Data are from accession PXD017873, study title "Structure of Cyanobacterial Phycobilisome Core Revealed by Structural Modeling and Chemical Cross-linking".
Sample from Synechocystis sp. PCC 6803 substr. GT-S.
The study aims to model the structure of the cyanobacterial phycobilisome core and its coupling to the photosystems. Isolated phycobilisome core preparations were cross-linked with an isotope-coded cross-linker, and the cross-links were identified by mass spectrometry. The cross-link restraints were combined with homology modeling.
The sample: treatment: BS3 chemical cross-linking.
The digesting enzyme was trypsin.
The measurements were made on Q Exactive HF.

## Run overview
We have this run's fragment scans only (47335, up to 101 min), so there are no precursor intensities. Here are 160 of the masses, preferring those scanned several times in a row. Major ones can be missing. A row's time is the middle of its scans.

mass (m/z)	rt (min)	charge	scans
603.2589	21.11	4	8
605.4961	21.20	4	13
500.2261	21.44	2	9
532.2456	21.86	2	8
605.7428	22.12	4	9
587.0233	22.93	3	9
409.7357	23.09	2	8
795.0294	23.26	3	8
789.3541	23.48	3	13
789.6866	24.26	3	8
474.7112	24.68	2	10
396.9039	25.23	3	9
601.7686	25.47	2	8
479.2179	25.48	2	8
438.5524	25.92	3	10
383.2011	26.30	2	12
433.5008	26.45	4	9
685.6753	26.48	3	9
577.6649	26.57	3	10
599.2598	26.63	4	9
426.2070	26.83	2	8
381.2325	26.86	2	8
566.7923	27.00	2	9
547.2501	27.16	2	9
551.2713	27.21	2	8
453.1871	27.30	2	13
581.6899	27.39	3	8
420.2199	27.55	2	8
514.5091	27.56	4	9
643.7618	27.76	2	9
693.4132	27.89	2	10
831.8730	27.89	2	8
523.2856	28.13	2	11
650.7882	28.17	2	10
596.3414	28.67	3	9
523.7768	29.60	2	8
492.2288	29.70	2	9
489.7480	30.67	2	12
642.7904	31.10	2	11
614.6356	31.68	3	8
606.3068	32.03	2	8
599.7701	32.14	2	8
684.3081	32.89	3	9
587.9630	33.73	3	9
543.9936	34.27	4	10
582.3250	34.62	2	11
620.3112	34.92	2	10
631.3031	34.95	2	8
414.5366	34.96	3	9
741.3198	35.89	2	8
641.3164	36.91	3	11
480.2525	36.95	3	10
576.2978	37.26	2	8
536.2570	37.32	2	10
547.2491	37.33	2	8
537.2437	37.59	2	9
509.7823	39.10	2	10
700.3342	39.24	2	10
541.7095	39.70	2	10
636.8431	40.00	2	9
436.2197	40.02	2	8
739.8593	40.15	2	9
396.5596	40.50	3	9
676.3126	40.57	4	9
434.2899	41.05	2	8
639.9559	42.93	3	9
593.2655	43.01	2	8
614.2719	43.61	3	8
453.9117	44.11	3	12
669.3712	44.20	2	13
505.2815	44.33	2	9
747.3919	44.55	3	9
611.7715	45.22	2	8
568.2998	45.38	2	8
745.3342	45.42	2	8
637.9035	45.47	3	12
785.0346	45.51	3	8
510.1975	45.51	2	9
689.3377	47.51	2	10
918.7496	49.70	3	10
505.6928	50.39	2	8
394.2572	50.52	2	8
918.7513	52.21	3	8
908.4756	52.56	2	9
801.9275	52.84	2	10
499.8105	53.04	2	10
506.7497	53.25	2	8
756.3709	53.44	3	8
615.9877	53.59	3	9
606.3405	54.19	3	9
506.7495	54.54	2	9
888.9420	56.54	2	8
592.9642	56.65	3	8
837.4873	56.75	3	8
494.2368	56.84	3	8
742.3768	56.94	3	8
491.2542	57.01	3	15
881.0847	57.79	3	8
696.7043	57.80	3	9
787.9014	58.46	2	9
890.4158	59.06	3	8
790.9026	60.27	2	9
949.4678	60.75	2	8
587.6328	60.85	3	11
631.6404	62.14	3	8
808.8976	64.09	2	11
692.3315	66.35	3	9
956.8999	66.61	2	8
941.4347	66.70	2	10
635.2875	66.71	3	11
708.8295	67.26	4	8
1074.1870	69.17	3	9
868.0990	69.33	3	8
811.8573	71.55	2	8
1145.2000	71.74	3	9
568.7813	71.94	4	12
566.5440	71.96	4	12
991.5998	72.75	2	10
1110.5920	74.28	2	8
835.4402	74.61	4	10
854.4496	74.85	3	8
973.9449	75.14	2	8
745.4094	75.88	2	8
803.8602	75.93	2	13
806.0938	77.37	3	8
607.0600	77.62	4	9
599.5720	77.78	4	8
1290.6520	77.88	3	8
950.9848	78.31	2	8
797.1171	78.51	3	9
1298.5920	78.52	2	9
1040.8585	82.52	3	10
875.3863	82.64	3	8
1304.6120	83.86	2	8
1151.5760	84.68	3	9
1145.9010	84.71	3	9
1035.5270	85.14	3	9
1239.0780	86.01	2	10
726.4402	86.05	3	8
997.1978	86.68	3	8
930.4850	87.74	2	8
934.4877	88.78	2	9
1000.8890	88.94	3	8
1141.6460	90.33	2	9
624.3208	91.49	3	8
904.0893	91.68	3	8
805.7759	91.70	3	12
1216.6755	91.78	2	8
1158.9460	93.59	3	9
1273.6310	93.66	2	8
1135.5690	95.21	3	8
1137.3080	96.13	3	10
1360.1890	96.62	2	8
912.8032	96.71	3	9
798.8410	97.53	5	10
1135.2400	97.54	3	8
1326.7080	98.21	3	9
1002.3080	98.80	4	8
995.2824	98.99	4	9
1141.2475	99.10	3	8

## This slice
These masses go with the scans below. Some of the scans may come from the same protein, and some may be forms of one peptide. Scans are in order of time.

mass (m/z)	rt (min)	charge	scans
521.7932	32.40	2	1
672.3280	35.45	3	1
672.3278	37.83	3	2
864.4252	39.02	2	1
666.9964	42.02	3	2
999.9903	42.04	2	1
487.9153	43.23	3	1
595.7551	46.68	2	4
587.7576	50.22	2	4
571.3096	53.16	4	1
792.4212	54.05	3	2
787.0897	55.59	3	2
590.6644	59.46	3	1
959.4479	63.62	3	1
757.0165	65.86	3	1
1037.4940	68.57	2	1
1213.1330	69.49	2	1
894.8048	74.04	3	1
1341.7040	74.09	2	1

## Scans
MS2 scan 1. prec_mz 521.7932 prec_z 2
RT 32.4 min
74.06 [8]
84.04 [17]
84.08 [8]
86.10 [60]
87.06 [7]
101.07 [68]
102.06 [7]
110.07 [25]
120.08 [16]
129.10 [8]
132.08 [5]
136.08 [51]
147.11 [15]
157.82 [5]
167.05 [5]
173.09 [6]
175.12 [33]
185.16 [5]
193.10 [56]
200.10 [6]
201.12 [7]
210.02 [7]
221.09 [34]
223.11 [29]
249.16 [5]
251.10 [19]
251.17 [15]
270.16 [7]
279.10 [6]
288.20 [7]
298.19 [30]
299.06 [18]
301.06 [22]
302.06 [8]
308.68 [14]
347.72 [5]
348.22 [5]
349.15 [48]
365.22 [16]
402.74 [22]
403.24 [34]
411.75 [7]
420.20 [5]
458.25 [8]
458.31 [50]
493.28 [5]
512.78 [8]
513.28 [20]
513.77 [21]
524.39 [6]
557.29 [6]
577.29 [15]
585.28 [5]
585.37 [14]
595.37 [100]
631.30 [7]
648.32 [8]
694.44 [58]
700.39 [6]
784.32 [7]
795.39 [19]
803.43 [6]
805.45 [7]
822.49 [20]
Matches:
  GYQVHGIIR (high)
From: GDP-mannose 4,6-dehydratase (rfbD, P72586)
Matched peaks: immonium Q-NH3 (84.04), immonium L/I (86.10), immonium Q (101.07), immonium H (110.07), immonium Y (136.08), y1 (175.12), a2 (193.10), b2 (221.09), y2 (288.20), y5++ (298.19), y6++ (347.72), b3 (349.15), y7-NH3++ (403.24), y7++ (411.75), y4 (458.31), y8++ (493.28), precursor-H2O++ (512.78), precursor-NH3++ (513.28), a5 (557.29), b5 (585.28), y5 (595.37), y6 (694.44), y7 (822.49)

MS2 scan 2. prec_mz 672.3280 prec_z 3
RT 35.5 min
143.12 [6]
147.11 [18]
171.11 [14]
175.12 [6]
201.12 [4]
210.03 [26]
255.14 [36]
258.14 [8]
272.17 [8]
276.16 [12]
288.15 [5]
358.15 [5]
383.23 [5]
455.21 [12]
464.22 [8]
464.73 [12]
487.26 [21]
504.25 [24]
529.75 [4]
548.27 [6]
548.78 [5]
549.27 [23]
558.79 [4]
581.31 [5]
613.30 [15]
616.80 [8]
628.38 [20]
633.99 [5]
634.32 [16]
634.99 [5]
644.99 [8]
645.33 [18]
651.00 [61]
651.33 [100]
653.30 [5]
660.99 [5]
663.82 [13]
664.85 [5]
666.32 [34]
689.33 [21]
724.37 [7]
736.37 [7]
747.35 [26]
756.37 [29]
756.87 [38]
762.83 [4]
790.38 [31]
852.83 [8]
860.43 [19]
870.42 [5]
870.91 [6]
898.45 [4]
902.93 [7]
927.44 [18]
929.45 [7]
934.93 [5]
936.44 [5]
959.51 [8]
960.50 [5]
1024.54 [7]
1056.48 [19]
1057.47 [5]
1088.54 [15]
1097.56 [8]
Matches:
  DRLNTM(+15.99)LVEHTGQPMEK (high)
From: ATP-dependent Clp protease proteolytic subunit 2 (clpP2, Q59993)
Matched peaks: y1 (147.11), y2-H2O (258.14), y2 (276.16), int(PME) (358.15), y8-H2O++ (455.21), y8++ (464.22), y4 (504.25), b10++ (613.30), y16+++ (633.99), precursor-CH4SO+++ (651.00), precursor-CH4SO+++ iso1 (651.33), b11++ (663.82), precursor-H2O+++ (666.32), y6 (689.33), b6 (747.35), b13++ (756.37), b13++ iso1 (756.87), y7 (790.38), b7 (860.43), b15++ (870.42), b15++ iso1 (870.91), y8 (927.44), b16++ (934.93), b8 (959.51), b9-CH4SO (1024.54), y9 (1056.48), b9 (1088.54)

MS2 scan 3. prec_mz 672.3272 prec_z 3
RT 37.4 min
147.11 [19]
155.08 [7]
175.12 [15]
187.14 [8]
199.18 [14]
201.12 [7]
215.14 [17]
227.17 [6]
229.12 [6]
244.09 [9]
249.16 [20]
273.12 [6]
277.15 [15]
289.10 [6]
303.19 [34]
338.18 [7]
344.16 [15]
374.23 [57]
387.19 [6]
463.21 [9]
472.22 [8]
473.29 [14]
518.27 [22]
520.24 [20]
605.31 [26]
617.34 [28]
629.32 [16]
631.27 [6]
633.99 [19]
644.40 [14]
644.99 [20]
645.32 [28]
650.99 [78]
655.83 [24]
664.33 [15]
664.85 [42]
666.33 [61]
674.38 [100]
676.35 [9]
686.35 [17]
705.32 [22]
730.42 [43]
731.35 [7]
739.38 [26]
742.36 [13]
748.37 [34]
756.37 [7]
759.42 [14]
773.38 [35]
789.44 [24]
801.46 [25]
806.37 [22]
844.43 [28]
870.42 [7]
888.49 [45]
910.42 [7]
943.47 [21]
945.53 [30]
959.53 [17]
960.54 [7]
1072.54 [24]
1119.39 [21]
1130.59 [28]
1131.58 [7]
Same precursor as scan 2, but 2 min later. A modification may sit on another residue here, which would move the fragments between the two sites. Recurring here: that scan's b15++, y1 and y16+++.
Matches:
  DRLNTMLVEHTGQPM(+15.99)EK (high)
From: ATP-dependent Clp protease proteolytic subunit 2 (clpP2, Q59993)
Matched peaks: y1 (147.11), y6-H2O++ (344.16), y8-H2O++ (463.21), y8++ (472.22), y4 (520.24), b10++ (605.31), y5-NH3 (631.27), y16+++ (633.99), precursor-CH4SO+++ (650.99), b11++ (655.83), precursor-H2O+++ (666.33), y6 (705.32), b6 (731.35), b13++ (748.37), y7 (806.37), b7 (844.43), b15++ (870.42), b9 (1072.54)

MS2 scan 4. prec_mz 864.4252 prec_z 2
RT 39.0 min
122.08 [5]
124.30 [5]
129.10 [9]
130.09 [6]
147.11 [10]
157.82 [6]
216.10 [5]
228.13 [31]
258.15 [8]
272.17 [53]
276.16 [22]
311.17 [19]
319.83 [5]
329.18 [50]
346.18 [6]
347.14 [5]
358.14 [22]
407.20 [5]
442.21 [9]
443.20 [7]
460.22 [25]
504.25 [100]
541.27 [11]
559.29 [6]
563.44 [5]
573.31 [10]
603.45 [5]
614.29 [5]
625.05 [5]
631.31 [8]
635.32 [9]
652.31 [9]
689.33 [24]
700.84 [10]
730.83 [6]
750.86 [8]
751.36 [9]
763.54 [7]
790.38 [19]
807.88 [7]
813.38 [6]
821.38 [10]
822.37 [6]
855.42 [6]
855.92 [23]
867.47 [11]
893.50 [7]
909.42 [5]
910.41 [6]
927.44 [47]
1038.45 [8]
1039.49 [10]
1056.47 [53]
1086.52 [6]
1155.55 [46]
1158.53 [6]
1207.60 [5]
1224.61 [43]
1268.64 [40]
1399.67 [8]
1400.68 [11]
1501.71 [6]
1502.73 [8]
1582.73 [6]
Against scan 2, this peptide measures about 287.13 Da lighter. Shared peaks include that scan's y1, y2, y4, y6, y7, y8 and y9. Shifted by that mass: scan 2's b6 to 460.22 (b4 here), b7 to 573.31 (b5 here).
Matches:
  LNTMLVEHTGQPMEK (high)
From: ATP-dependent Clp protease proteolytic subunit 2 (clpP2, Q59993)
Matched peaks: y1-H2O (129.10), y1-NH3 (130.09), y1 (147.11), int(NT) (216.10), b2 (228.13), y2-H2O (258.15), y2 (276.16), b3-H2O (311.17), b3 (329.18), int(TML) (346.18), int(NTM) (347.14), int(PME) (358.14), y3 (407.20), b4-H2O (442.21), b4-NH3 (443.20), b4 (460.22), y4 (504.25), b5 (573.31), y5-H2O (614.29), y6 (689.33), y13++ (750.86), y13++ iso1 (751.36), y7 (790.38), y14++ (807.88), precursor-H2O++ (855.42), precursor-NH3++ (855.92), y8-H2O (909.42), y8-NH3 (910.41), y8 (927.44), y9-H2O (1038.45), y9 (1056.47), y10 (1155.55), b11 (1224.61), y11 (1268.64), y12 (1399.67), y12 iso1 (1400.68)

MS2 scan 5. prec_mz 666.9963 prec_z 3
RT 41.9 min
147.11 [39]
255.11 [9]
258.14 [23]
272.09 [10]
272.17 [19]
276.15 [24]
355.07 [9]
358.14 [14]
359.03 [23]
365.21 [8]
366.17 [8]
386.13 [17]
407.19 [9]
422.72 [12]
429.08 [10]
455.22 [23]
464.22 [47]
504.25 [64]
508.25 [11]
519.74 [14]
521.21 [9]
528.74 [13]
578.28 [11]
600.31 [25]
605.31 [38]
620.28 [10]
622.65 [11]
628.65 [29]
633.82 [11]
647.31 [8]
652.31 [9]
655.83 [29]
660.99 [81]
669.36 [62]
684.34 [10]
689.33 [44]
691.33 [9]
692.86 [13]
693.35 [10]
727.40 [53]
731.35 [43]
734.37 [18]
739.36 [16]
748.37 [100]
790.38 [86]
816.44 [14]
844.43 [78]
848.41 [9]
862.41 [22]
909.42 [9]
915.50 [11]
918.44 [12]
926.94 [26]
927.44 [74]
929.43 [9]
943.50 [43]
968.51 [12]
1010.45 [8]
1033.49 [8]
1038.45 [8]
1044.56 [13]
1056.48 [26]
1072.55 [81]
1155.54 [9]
Against scan 3, this peptide measures about 15.99 Da lighter. The peaks in common include that scan's b6, b7, b9, b10++, b11++, b13++ and y1. Moved by the same mass, divided by the ion's charge: that scan's b15++ to 862.41, y4 to 504.25, y6 to 689.33, y7 to 790.38, y8++ to 464.22.
Matches:
  DRLNTMLVEHTGQPMEK (high)
From: ATP-dependent Clp protease proteolytic subunit 2 (clpP2, Q59993)
Matched peaks: y1 (147.11), b2-NH3 (255.11), y2-H2O (258.14), y2 (276.15), int(PME) (358.14), b6++ (366.17), y3 (407.19), b7++ (422.72), y8-H2O++ (455.22), y8++ (464.22), y4 (504.25), y9-H2O++ (519.74), y9++ (528.74), y10++ (578.28), b5 (600.31), b10++ (605.31), y16+++ (628.65), b11-NH3++ (647.31), b11++ (655.83), precursor-H2O+++ (660.99), b12++ (684.34), y6 (689.33), y12-H2O++ (691.33), b6 (731.35), b13-H2O++ (739.36), b13++ (748.37), y7 (790.38), a7 (816.44), b7 (844.43), b15++ (862.41), y8-H2O (909.42), a8 (915.50), b16++ (926.94), y8 (927.44), b8 (943.50), y9 (1056.48), b9 (1072.55), y10 (1155.54)

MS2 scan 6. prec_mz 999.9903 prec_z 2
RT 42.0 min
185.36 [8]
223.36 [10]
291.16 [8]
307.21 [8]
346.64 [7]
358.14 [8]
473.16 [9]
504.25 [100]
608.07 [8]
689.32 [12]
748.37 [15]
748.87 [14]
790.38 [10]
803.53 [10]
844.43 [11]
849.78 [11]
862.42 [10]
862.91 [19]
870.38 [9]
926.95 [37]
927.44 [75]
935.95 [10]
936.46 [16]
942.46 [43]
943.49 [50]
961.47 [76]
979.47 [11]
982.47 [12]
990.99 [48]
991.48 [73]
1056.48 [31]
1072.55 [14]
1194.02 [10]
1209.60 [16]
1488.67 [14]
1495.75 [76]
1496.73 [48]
Same neutral mass as scan 5, at another charge and at about the same time. Shared peaks include that scan's b13++, b15++, b16++, y4, y6, y7, y8 and y9.
Matches:
  DRLNTMLVEHTGQPMEK (high)
From: ATP-dependent Clp protease proteolytic subunit 2 (clpP2, Q59993)
Matched peaks: int(PME) (358.14), y4 (504.25), y6 (689.32), b13++ (748.37), y7 (790.38), b7 (844.43), b15++ (862.42), b15++ iso1 (862.91), b16++ (926.95), y8 (927.44), y16++ (942.46), b8 (943.49), precursor-H2O++ (990.99), precursor-NH3++ (991.48), y9 (1056.48), b9 (1072.55), b10 (1209.60), b13 (1495.75)

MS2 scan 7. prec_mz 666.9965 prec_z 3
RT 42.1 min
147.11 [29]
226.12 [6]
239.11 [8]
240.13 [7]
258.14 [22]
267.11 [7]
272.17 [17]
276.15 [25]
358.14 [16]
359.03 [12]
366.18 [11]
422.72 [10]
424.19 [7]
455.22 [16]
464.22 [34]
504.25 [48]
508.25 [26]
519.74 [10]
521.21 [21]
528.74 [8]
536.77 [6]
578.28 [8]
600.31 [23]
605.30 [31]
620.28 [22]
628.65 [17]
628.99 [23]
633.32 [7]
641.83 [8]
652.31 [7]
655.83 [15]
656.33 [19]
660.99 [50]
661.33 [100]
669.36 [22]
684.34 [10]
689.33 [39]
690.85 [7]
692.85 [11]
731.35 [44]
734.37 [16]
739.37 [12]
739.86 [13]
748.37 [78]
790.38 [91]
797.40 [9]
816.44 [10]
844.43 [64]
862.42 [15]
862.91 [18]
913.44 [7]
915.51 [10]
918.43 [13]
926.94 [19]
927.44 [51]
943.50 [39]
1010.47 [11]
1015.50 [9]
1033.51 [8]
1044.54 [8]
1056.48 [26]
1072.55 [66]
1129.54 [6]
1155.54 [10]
The same precursor as scan 5 and at about the same time. Recurring here: that scan's y7, y8, y8++, y9, y9++, y10, y10++ and y16+++.
Matches:
  DRLNTMLVEHTGQPMEK (high)
From: ATP-dependent Clp protease proteolytic subunit 2 (clpP2, Q59993)
Matched peaks: y1 (147.11), int(QP) (226.12), int(HT) (239.11), y2-H2O (258.14), int(EH) (267.11), y2 (276.15), int(PME) (358.14), b6++ (366.18), b7++ (422.72), int(HTGQ) (424.19), y8-H2O++ (455.22), y8++ (464.22), y4 (504.25), y9-H2O++ (519.74), y9++ (528.74), y10++ (578.28), b5 (600.31), b10++ (605.30), y16+++ (628.65), y16+++ iso1 (628.99), b11++ (655.83), b11++ iso1 (656.33), precursor-H2O+++ (660.99), precursor-NH3+++ (661.33), b12++ (684.34), y6 (689.33), b6 (731.35), b13-H2O++ (739.37), b13-NH3++ (739.86), b13++ (748.37), y7 (790.38), a7 (816.44), b7 (844.43), b15++ (862.42), a8 (915.51), b16-NH3++ (918.43), b16++ (926.94), y8 (927.44), b8 (943.50), a9 (1044.54), y9 (1056.48), b9 (1072.55), y10 (1155.54)

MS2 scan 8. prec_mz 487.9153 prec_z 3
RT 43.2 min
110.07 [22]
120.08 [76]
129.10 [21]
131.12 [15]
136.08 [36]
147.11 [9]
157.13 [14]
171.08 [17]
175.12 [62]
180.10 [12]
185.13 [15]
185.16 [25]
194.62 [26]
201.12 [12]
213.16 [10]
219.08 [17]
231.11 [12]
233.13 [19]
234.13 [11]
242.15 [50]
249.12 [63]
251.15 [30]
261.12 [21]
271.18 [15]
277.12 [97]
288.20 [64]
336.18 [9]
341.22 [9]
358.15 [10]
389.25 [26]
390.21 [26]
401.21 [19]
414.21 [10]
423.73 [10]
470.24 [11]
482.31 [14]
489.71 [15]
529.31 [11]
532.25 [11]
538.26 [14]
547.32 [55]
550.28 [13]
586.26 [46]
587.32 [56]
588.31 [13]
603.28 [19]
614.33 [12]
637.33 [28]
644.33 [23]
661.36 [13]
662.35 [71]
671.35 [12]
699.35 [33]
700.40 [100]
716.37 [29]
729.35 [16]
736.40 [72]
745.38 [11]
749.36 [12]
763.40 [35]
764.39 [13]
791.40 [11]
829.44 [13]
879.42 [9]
Matches:
  LHYGDLTDGTTLR (high)
From: GDP-mannose 4,6-dehydratase (rfbD, P72586)
Matched peaks: immonium H (110.07), immonium Y (136.08), y1 (175.12), b2 (251.15), y2-NH3 (271.18), y2 (288.20), int(HYG) (358.15), y3 (389.25), b3 (414.21), y5-H2O (529.31), y5 (547.32), b5 (586.26), y6-H2O (644.33), y6 (662.35), a6 (671.35), b6 (699.35), y7-H2O (745.38), y7 (763.40)

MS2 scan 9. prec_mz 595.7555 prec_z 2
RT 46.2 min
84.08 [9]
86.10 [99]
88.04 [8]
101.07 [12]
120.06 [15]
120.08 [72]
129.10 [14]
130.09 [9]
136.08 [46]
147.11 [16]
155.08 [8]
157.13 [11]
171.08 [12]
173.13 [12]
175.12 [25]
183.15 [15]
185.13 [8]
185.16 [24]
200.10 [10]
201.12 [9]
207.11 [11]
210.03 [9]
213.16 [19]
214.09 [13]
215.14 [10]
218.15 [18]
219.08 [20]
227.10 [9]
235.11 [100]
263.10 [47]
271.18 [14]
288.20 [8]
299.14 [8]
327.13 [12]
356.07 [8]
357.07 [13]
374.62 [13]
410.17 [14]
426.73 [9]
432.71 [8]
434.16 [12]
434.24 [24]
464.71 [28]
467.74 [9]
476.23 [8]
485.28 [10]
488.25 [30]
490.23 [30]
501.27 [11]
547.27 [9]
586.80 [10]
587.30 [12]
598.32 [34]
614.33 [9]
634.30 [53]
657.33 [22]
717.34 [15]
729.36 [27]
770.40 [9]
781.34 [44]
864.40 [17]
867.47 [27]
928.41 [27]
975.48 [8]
Matches:
  DFFM(+15.99)SAEEAK (high)
From: ATP-dependent Clp protease proteolytic subunit 2 (clpP2, Q59993)
Matched peaks: immonium K-NH3 (84.08), a1 (88.04), immonium F (120.08), y1-H2O (129.10), y1-NH3 (130.09), y1 (147.11), y2-NH3 (201.12), y2 (218.15), a2 (235.11), b2 (263.10), b3 (410.17), y8-CH4SO++ (432.71), y8++ (464.71), y4 (476.23), y5 (547.27), y6 (634.30), y7-CH4SO (717.34), y7 (781.34), y8-CH4SO (864.40), y8 (928.41)

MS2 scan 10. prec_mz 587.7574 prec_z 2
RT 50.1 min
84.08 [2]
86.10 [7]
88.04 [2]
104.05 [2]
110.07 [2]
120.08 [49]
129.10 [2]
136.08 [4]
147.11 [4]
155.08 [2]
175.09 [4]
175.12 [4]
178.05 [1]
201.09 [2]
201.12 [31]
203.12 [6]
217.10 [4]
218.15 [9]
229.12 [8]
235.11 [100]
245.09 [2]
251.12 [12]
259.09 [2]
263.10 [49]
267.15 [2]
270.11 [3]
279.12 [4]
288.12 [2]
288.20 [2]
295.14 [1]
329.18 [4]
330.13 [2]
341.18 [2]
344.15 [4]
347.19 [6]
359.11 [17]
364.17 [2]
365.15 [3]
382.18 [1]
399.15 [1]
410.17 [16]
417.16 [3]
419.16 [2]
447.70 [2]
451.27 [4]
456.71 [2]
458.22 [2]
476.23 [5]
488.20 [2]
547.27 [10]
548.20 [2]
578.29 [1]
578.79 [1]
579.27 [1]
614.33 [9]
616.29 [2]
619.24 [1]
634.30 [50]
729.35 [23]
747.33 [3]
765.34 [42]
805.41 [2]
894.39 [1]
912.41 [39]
Against scan 9, the neutral mass is about 16.00 Da lighter. Recurring here: that scan's b2, b3, y1, y2, y4, y5 and y6. Moved by the same mass, divided by the ion's charge: scan 9's y7 to 765.34, y8 to 912.41, y8++ to 456.71.
Matches:
  DFFMSAEEAK (high)
From: ATP-dependent Clp protease proteolytic subunit 2 (clpP2, Q59993)
Matched peaks: immonium K-NH3 (84.08), a1 (88.04), immonium M (104.05), immonium F (120.08), y1-H2O (129.10), y1 (147.11), int(AE) (201.09), y2-NH3 (201.12), y2 (218.15), a2 (235.11), b2-H2O (245.09), int(FM-CO) (251.12), int(EE) (259.09), b2 (263.10), int(FF-CO) (267.15), int(SAE-H2O) (270.11), int(FM) (279.12), int(SAE) (288.12), int(FF) (295.14), y3-H2O (329.18), int(AEE) (330.13), y3 (347.19), b3 (410.17), int(SAEE) (417.16), y8-H2O++ (447.70), y8++ (456.71), y4-H2O (458.22), y4 (476.23), y5 (547.27), y6-H2O (616.29), y6 (634.30), y7-H2O (747.33), y7 (765.34), y8-H2O (894.39), y8 (912.41)

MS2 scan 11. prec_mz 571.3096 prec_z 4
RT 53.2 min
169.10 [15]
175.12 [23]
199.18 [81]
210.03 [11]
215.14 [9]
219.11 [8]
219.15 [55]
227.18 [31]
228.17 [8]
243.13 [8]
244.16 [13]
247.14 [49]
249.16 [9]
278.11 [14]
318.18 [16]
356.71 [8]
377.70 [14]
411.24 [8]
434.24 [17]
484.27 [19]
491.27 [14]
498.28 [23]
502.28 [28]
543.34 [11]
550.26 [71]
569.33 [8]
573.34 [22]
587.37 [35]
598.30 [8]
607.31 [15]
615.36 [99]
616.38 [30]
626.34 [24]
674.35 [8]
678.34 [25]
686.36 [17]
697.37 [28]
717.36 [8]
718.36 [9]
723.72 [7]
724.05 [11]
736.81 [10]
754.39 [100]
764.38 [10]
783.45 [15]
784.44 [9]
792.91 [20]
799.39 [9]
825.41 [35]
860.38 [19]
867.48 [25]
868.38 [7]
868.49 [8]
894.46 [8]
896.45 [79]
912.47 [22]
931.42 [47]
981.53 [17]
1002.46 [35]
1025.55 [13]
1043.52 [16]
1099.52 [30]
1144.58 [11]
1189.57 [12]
Matches:
  ILEDVKPTEIYNLGAQSHVR (high)
From: GDP-mannose 4,6-dehydratase (rfbD, P72586)
Matched peaks: y1 (175.12), a2 (199.18), b2 (227.18), y7++ (377.70), y3 (411.24), y8++ (434.24), y9++ (491.27), y4 (498.28), y5 (626.34), y6 (697.37), y19+++ (723.72), y19+++ iso1 (724.05), y7 (754.39), y14++ (792.91), y8 (867.48), y9 (981.53), b9 (1025.55), y10 (1144.58)

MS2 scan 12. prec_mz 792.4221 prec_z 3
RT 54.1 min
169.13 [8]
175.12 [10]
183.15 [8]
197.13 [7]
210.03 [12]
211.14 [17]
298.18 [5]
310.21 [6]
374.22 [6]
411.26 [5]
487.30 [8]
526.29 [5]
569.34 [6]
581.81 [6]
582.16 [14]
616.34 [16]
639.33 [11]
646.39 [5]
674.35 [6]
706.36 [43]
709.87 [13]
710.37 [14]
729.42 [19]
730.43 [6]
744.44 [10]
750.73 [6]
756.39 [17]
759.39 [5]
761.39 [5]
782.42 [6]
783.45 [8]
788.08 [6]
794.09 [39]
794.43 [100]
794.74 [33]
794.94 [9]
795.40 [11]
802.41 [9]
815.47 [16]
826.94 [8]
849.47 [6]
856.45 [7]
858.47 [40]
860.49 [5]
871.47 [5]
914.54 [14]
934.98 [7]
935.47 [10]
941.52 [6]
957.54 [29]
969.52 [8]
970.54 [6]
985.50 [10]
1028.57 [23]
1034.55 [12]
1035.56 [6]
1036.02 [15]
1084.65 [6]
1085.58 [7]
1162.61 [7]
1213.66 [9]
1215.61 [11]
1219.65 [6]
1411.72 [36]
Matches:
  IM(+15.99)IHQPLGGAQGQAVEIEIQAR (high)
From: ATP-dependent Clp protease proteolytic subunit 2 (clpP2, Q59993)
Matched peaks: y1 (175.12), b2-CH4SO (197.13), b3-CH4SO (310.21), b3 (374.22), y4 (487.30), b11++ (581.81), y5 (616.34), b5 (639.33), b13++ (674.35), b14++ (709.87), b14++ iso1 (710.37), y6 (729.42), b15++ (759.39), b7 (849.47), y7 (858.47), b17-H2O++ (871.47), y8 (957.54), y9 (1028.57), b10 (1034.55), b11 (1162.61), y11 (1213.66)

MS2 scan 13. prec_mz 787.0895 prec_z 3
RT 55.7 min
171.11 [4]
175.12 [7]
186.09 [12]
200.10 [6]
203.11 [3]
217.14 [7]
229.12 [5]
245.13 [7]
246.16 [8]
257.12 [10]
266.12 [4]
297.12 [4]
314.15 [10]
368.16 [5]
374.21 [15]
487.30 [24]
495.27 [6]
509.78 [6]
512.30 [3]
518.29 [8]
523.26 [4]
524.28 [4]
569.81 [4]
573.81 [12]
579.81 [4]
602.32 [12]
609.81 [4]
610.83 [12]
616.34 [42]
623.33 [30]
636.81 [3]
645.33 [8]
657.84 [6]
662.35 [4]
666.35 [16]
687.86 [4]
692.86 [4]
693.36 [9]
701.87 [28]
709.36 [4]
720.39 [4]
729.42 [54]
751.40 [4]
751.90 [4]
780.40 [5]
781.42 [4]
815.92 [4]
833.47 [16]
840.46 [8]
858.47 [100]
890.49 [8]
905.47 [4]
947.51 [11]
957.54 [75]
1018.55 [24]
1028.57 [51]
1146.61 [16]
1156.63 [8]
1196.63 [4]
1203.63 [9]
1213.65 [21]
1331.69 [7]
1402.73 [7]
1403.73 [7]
Against scan 12, this peptide measures about 16.00 Da lighter. Recurring here: that scan's y1, y4, y5, y6, y7, y8, y9 and y11. Moved by the same mass, divided by the ion's charge: scan 12's b5 to 623.33, b7 to 833.47, b10 to 1018.55, b11 to 1146.61, b11++ to 573.81.
Matches:
  IMIHQPLGGAQGQAVEIEIQAR (high)
From: ATP-dependent Clp protease proteolytic subunit 2 (clpP2, Q59993)
Matched peaks: int(LG) (171.11), y1 (175.12), int(QG) (186.09), int(AQ) (200.10), a2 (217.14), int(VE) (229.12), b2 (245.13), y2 (246.16), int(GAQ) (257.12), int(HQ) (266.12), int(QGQ) (314.15), y3 (374.21), y4 (487.30), b4 (495.27), b10++ (509.78), int(PLGGAQ) (524.28), y10-H2O++ (569.81), b11++ (573.81), b12++ (602.32), y5 (616.34), b5 (623.33), b13-NH3++ (657.84), y12-H2O++ (662.35), b13++ (666.35), b14-H2O++ (692.86), b14-NH3++ (693.36), b14++ (701.87), b6 (720.39), y6 (729.42), b15++ (751.40), b15++ iso1 (751.90), precursor-NH3+++ (781.42), b16++ (815.92), b7 (833.47), y7-H2O (840.46), y7 (858.47), b8 (890.49), b9 (947.51), y8 (957.54), b10 (1018.55), y9 (1028.57), b11 (1146.61), y10 (1156.63), y11-NH3 (1196.63), b12 (1203.63), y11 (1213.65), b13 (1331.69), b14 (1402.73), b14 iso1 (1403.73)

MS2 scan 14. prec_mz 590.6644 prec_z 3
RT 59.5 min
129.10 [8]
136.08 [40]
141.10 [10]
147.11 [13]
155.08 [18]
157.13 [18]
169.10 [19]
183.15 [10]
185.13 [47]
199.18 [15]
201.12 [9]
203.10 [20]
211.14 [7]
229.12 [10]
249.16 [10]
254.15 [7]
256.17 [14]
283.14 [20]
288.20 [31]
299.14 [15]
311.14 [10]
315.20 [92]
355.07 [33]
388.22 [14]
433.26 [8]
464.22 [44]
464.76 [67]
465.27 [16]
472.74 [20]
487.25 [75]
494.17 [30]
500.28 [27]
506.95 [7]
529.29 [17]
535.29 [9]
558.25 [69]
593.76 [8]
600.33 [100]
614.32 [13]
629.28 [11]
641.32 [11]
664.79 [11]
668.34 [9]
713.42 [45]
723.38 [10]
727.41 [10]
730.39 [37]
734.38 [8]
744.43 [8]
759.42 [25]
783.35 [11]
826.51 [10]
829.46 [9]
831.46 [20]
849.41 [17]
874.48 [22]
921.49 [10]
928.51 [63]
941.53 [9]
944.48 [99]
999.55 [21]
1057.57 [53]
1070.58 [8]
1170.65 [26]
Matches:
  YLRPAEVDLLIGDPAK (high)
From: GDP-mannose 4,6-dehydratase (rfbD, P72586)
Matched peaks: y1-H2O (129.10), immonium Y (136.08), int(PA-CO) (141.10), y1 (147.11), int(PA) (169.10), y2-NH3 (201.12), int(EV) (229.12), a2 (249.16), y3 (315.20), b3 (433.26), b8++ (472.74), y5 (487.25), b9++ (529.29), y6 (600.33), y7 (713.42), b6 (730.39), y8 (826.51), b7 (829.46), y9 (941.53), b8 (944.48), b9 (1057.57), b10 (1170.65)
Further peaks fit a co-eluting peptide: ITQVIGPVIDAQFPSGK [z=3] - y4 (388.22), y5 (535.29), y7 (734.38), y8 (849.41)

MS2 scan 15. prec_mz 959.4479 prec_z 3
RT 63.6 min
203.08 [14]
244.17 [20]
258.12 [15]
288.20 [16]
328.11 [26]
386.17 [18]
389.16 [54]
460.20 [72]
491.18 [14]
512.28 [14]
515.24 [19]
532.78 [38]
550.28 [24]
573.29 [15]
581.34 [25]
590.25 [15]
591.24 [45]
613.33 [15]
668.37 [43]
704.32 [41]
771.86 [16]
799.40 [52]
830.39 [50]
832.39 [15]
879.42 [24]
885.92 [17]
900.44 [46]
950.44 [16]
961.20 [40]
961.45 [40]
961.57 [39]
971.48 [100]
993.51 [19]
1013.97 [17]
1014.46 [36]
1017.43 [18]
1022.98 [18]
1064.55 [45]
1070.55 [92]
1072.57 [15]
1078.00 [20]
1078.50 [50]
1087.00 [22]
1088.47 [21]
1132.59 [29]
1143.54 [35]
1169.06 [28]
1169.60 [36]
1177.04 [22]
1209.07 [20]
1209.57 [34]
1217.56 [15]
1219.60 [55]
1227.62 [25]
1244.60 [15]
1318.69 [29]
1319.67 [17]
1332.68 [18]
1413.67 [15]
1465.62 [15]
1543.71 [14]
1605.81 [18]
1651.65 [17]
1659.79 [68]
Matches:
  AMWAMLQQEQPDDYVVATGETHEVK (high)
From: GDP-mannose 4,6-dehydratase (rfbD, P72586)
Matched peaks: b2 (203.08), int(WA) (258.12), int(PDD) (328.11), int(QQE) (386.17), b3 (389.16), b4 (460.20), int(PDDY) (491.18), y4 (512.28), int(PDDYV) (590.25), b5 (591.24), y5 (613.33), b6 (704.32), y7 (799.40), y15++ (830.39), b7 (832.39), y16-NH3++ (885.92), y8 (900.44), y17-NH3++ (950.44), y9 (971.48), y18-H2O++ (1013.97), y18-NH3++ (1014.46), y18++ (1022.98), y10 (1070.55), y19-H2O++ (1078.00), y19-NH3++ (1078.50), y19++ (1087.00), y20++ (1143.54), y11 (1169.60), y21++ (1209.07), y21++ iso1 (1209.57), b10 (1217.56), y22++ (1244.60), y12 (1332.68), y15 (1659.79)

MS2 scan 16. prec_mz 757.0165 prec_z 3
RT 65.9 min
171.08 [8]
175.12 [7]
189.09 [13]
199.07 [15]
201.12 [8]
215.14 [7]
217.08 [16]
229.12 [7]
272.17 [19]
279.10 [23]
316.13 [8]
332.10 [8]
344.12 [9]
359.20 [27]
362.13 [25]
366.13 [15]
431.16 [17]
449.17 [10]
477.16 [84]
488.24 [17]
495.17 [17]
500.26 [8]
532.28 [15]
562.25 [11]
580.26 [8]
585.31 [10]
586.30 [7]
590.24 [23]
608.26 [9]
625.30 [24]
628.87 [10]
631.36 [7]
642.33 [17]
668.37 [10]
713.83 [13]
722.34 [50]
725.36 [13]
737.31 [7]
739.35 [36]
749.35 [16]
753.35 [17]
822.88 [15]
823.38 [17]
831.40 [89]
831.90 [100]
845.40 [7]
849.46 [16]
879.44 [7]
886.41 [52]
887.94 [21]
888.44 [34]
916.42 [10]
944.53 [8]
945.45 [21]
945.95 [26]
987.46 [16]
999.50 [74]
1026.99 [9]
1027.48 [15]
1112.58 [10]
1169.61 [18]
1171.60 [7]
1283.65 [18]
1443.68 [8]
Matches:
  ESYDLFAC(+57.02)NGILFNHESPR (high)
From: GDP-mannose 4,6-dehydratase (rfbD, P72586)
Matched peaks: y1 (175.12), a2 (189.09), b2-H2O (199.07), int(DL-CO) (201.12), b2 (217.08), int(DL) (229.12), y2 (272.17), int(YD) (279.10), int(C(+57.02)NG) (332.10), y3 (359.20), b3-H2O (362.13), int(SYD) (366.13), b4-H2O (477.16), y4 (488.24), b4 (495.17), y8++ (500.26), a5 (580.26), y10++ (585.31), b5-H2O (590.24), b5 (608.26), y5 (625.30), y11++ (642.33), y12-NH3++ (713.83), y12++ (722.34), b6-H2O (737.31), y6 (739.35), y13-NH3++ (749.35), y14-NH3++ (822.88), y14-NH3++ iso1 (823.38), y14++ (831.40), y14++ iso1 (831.90), y7 (886.41), y15++ (887.94), y15++ iso1 (888.44), y16++ (945.45), y16++ iso1 (945.95), y8 (999.50), y17++ (1026.99), y17++ iso1 (1027.48), y9 (1112.58), y10 (1169.61), y11 (1283.65), y12 (1443.68)

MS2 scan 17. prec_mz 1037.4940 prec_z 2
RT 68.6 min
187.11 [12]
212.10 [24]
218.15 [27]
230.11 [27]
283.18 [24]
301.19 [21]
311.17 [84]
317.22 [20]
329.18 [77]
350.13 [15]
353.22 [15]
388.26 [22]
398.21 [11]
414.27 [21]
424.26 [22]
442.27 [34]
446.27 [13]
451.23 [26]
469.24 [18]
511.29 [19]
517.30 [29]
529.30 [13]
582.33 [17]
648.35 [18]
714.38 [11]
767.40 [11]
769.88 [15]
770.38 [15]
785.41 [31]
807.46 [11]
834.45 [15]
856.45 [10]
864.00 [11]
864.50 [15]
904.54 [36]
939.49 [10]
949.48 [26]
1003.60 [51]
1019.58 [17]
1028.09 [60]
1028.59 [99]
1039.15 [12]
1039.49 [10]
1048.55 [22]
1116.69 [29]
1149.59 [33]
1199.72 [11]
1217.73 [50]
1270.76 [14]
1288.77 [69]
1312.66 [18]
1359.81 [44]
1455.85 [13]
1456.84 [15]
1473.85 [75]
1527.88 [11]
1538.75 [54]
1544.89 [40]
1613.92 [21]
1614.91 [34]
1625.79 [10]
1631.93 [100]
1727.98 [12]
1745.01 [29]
Matches:
  VSFDSPEYTVDSVAMGTLR (fairly high)
From: GDP-mannose 4,6-dehydratase (rfbD, P72586)
Matched peaks: b2 (187.11), y4 (446.27), y6 (648.35), y14++ (769.88), y14++ iso1 (770.38), y8 (834.45), y9 (949.48), y10 (1048.55), y11 (1149.59), y12 (1312.66), y14 (1538.75), y15 (1625.79)

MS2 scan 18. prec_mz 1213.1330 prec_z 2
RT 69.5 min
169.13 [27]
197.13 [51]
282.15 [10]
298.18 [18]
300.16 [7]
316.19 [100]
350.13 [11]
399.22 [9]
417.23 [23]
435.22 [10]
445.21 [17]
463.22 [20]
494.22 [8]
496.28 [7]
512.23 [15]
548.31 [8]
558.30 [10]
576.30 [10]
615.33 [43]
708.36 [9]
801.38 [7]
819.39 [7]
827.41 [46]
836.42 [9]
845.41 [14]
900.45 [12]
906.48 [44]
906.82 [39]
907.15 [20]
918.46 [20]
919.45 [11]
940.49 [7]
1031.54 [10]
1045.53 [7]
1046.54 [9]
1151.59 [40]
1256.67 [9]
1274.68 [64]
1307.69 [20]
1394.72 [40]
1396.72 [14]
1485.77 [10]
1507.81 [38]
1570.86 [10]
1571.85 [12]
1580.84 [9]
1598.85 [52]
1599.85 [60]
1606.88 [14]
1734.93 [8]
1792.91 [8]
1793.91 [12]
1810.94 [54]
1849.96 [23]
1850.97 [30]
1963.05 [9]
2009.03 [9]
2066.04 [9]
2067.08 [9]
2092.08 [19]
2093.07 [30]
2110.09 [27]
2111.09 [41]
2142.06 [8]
Matches:
  EYGLIDQVISRPNLPDPTTPVT (high)
From: ATP-dependent Clp protease proteolytic subunit 2 (clpP2, Q59993)
Matched peaks: int(PV-CO) (169.13), int(PV) (197.13), int(PTT-H2O) (282.15), y3-H2O (298.18), int(PTT) (300.16), y3 (316.19), b3 (350.13), y4-H2O (399.22), y4 (417.23), a4 (435.22), b4-H2O (445.21), b4 (463.22), int(PTTPV) (496.28), int(PDPTT) (512.23), a5 (548.31), b5-H2O (558.30), b5 (576.30), y6 (615.33), b7-H2O (801.38), b7 (819.39), y8 (827.41), b8-H2O (900.45), b8 (918.46), y9 (940.49), b9 (1031.54), b19-H2O++ (1046.54), y11 (1151.59), b11-H2O (1256.67), b11 (1274.68), y12 (1307.69), y13 (1394.72), b13 (1485.77), y14 (1507.81), a14 (1570.86), a14 iso1 (1571.85), b14-H2O (1580.84), b14 (1598.85), b14 iso1 (1599.85), y15 (1606.88), y16 (1734.93), b16-NH3 (1793.91), b16 (1810.94), y17 (1849.96), y17 iso1 (1850.97), y18 (1963.05), b18 (2009.03), b19-H2O (2092.08), b19-NH3 (2093.07), b19 (2110.09), b19 iso1 (2111.09)

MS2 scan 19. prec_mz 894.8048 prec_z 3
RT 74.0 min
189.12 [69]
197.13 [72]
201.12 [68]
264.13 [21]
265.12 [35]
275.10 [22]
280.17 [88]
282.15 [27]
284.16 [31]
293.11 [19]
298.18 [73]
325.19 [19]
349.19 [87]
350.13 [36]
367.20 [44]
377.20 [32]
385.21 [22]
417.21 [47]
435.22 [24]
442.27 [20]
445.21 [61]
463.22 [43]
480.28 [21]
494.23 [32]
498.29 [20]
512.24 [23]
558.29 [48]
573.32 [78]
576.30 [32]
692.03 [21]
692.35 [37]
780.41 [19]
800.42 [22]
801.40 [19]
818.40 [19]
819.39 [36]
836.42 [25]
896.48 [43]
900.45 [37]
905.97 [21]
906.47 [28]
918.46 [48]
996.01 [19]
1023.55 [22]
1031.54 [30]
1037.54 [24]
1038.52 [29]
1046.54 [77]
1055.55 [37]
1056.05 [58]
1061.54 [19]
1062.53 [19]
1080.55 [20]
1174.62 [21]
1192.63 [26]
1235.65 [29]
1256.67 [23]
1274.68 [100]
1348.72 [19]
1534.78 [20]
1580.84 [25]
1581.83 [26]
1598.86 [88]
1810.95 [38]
Compared with scan 18, this peptide measures about 257.14 Da heavier. The peaks in common include that scan's b3, b4, b5, b7, b8, b9, b11 and b14. Shifted by that mass: that scan's y3 to 573.32 (y6 here).
Matches:
  EYGLIDQVISRPNLPDPTTPVTSLG (high)
From: ATP-dependent Clp protease proteolytic subunit 2 (clpP2, Q59993)
Matched peaks: y2 (189.12), int(PV) (197.13), int(IS) (201.12), a2 (265.12), b2-H2O (275.10), int(TPV-H2O) (280.17), b2 (293.11), int(TPV) (298.18), int(PNL) (325.19), b3 (350.13), y4 (377.20), int(PVTS) (385.21), a4 (435.22), b4-H2O (445.21), b4 (463.22), int(PVTSL) (498.29), int(PDPTT) (512.24), b5-H2O (558.29), y6 (573.32), b5 (576.30), b7 (819.39), b8-H2O (900.45), b16++ (905.97), b16++ iso1 (906.47), b8 (918.46), b18-H2O++ (996.01), b9 (1031.54), b19-H2O++ (1046.54), b19++ (1055.55), b19++ iso1 (1056.05), b11-H2O (1256.67), b11 (1274.68), b14-H2O (1580.84), b14-NH3 (1581.83), b14 (1598.86)

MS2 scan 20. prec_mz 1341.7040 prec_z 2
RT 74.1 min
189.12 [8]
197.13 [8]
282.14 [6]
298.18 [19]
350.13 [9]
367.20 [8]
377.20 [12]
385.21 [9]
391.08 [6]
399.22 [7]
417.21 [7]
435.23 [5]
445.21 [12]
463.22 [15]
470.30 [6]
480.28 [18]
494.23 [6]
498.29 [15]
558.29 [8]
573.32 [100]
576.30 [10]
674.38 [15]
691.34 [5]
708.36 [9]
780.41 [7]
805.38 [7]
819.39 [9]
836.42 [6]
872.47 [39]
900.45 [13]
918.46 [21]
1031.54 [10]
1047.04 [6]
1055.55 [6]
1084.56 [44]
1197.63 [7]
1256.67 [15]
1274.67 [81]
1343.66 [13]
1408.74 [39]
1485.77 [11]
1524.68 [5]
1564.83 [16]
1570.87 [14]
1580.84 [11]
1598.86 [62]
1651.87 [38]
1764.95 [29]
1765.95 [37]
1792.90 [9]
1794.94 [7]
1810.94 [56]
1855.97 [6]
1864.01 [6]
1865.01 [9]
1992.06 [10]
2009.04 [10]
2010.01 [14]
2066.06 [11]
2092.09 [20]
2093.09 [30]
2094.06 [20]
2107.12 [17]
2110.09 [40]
The same neutral mass as scan 19, at another charge and at about the same time. Recurring here: that scan's b8, b9, b11, b14, b19++, y2, y4 and y6.
Matches:
  EYGLIDQVISRPNLPDPTTPVTSLG (high)
From: ATP-dependent Clp protease proteolytic subunit 2 (clpP2, Q59993)
Matched peaks: y2 (189.12), int(PV) (197.13), int(TPV) (298.18), b3 (350.13), y4 (377.20), int(PVTS) (385.21), int(GLID) (399.22), a4 (435.23), b4-H2O (445.21), b4 (463.22), int(PVTSL) (498.29), b5-H2O (558.29), y6 (573.32), b5 (576.30), y7 (674.38), b6 (691.34), b7 (819.39), y9 (872.47), b8-H2O (900.45), b8 (918.46), b9 (1031.54), b19-NH3++ (1047.04), b19++ (1055.55), y11 (1084.56), y12 (1197.63), b11-H2O (1256.67), b11 (1274.67), y14 (1408.74), b13 (1485.77), y15 (1564.83), b14-H2O (1580.84), b14 (1598.86), y16 (1651.87), y17 (1764.95), y17 iso1 (1765.95), b16-H2O (1792.90), b16 (1810.94), y18 (1864.01), y18 iso1 (1865.01), y19 (1992.06), b18 (2009.04), b19-H2O (2092.09), b19-H2O iso1 (2093.09), y20 (2107.12), b19 (2110.09)

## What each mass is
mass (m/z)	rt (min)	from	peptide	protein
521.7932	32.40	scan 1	GYQVHGIIR	rfbD
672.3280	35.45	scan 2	DRLNTM(+15.99)LVEHTGQPMEK	clpP2
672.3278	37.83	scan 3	DRLNTMLVEHTGQPM(+15.99)EK	clpP2
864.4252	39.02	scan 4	LNTMLVEHTGQPMEK	clpP2
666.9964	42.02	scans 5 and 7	DRLNTMLVEHTGQPMEK	clpP2
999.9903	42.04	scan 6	DRLNTMLVEHTGQPMEK	clpP2
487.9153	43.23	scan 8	LHYGDLTDGTTLR	rfbD
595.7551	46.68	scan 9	DFFM(+15.99)SAEEAK	clpP2
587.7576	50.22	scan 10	DFFMSAEEAK	clpP2
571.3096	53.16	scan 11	ILEDVKPTEIYNLGAQSHVR	rfbD
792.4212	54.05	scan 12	IM(+15.99)IHQPLGGAQGQAVEIEIQAR	clpP2
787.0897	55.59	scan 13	IMIHQPLGGAQGQAVEIEIQAR	clpP2
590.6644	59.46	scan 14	YLRPAEVDLLIGDPAK	rfbD
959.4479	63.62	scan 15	AMWAMLQQEQPDDYVVATGETHEVK	rfbD
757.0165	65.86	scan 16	ESYDLFAC(+57.02)NGILFNHESPR	rfbD
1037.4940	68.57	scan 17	VSFDSPEYTVDSVAMGTLR	rfbD
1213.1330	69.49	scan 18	EYGLIDQVISRPNLPDPTTPVT	clpP2
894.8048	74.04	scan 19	EYGLIDQVISRPNLPDPTTPVTSLG	clpP2
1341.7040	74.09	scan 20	EYGLIDQVISRPNLPDPTTPVTSLG	clpP2

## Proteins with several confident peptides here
- Scans 1, 8, 11, 14, 15, 16 and 17: 7 peptides of GDP-mannose 4,6-dehydratase (rfbD, P72586). These scans cover residues 28-36, 62-74, 76-114, 177-195, 240-264 and 288-303 of its 362 residues.
- Scans 2, 3, 4, 5, 6, 7, 9, 10, 12, 13, 18, 19 and 20: 6 peptides of ATP-dependent Clp protease proteolytic subunit 2 (clpP2, Q59993). These scans cover residues 140-161, 168-184 and 192-226 of its 226 residues.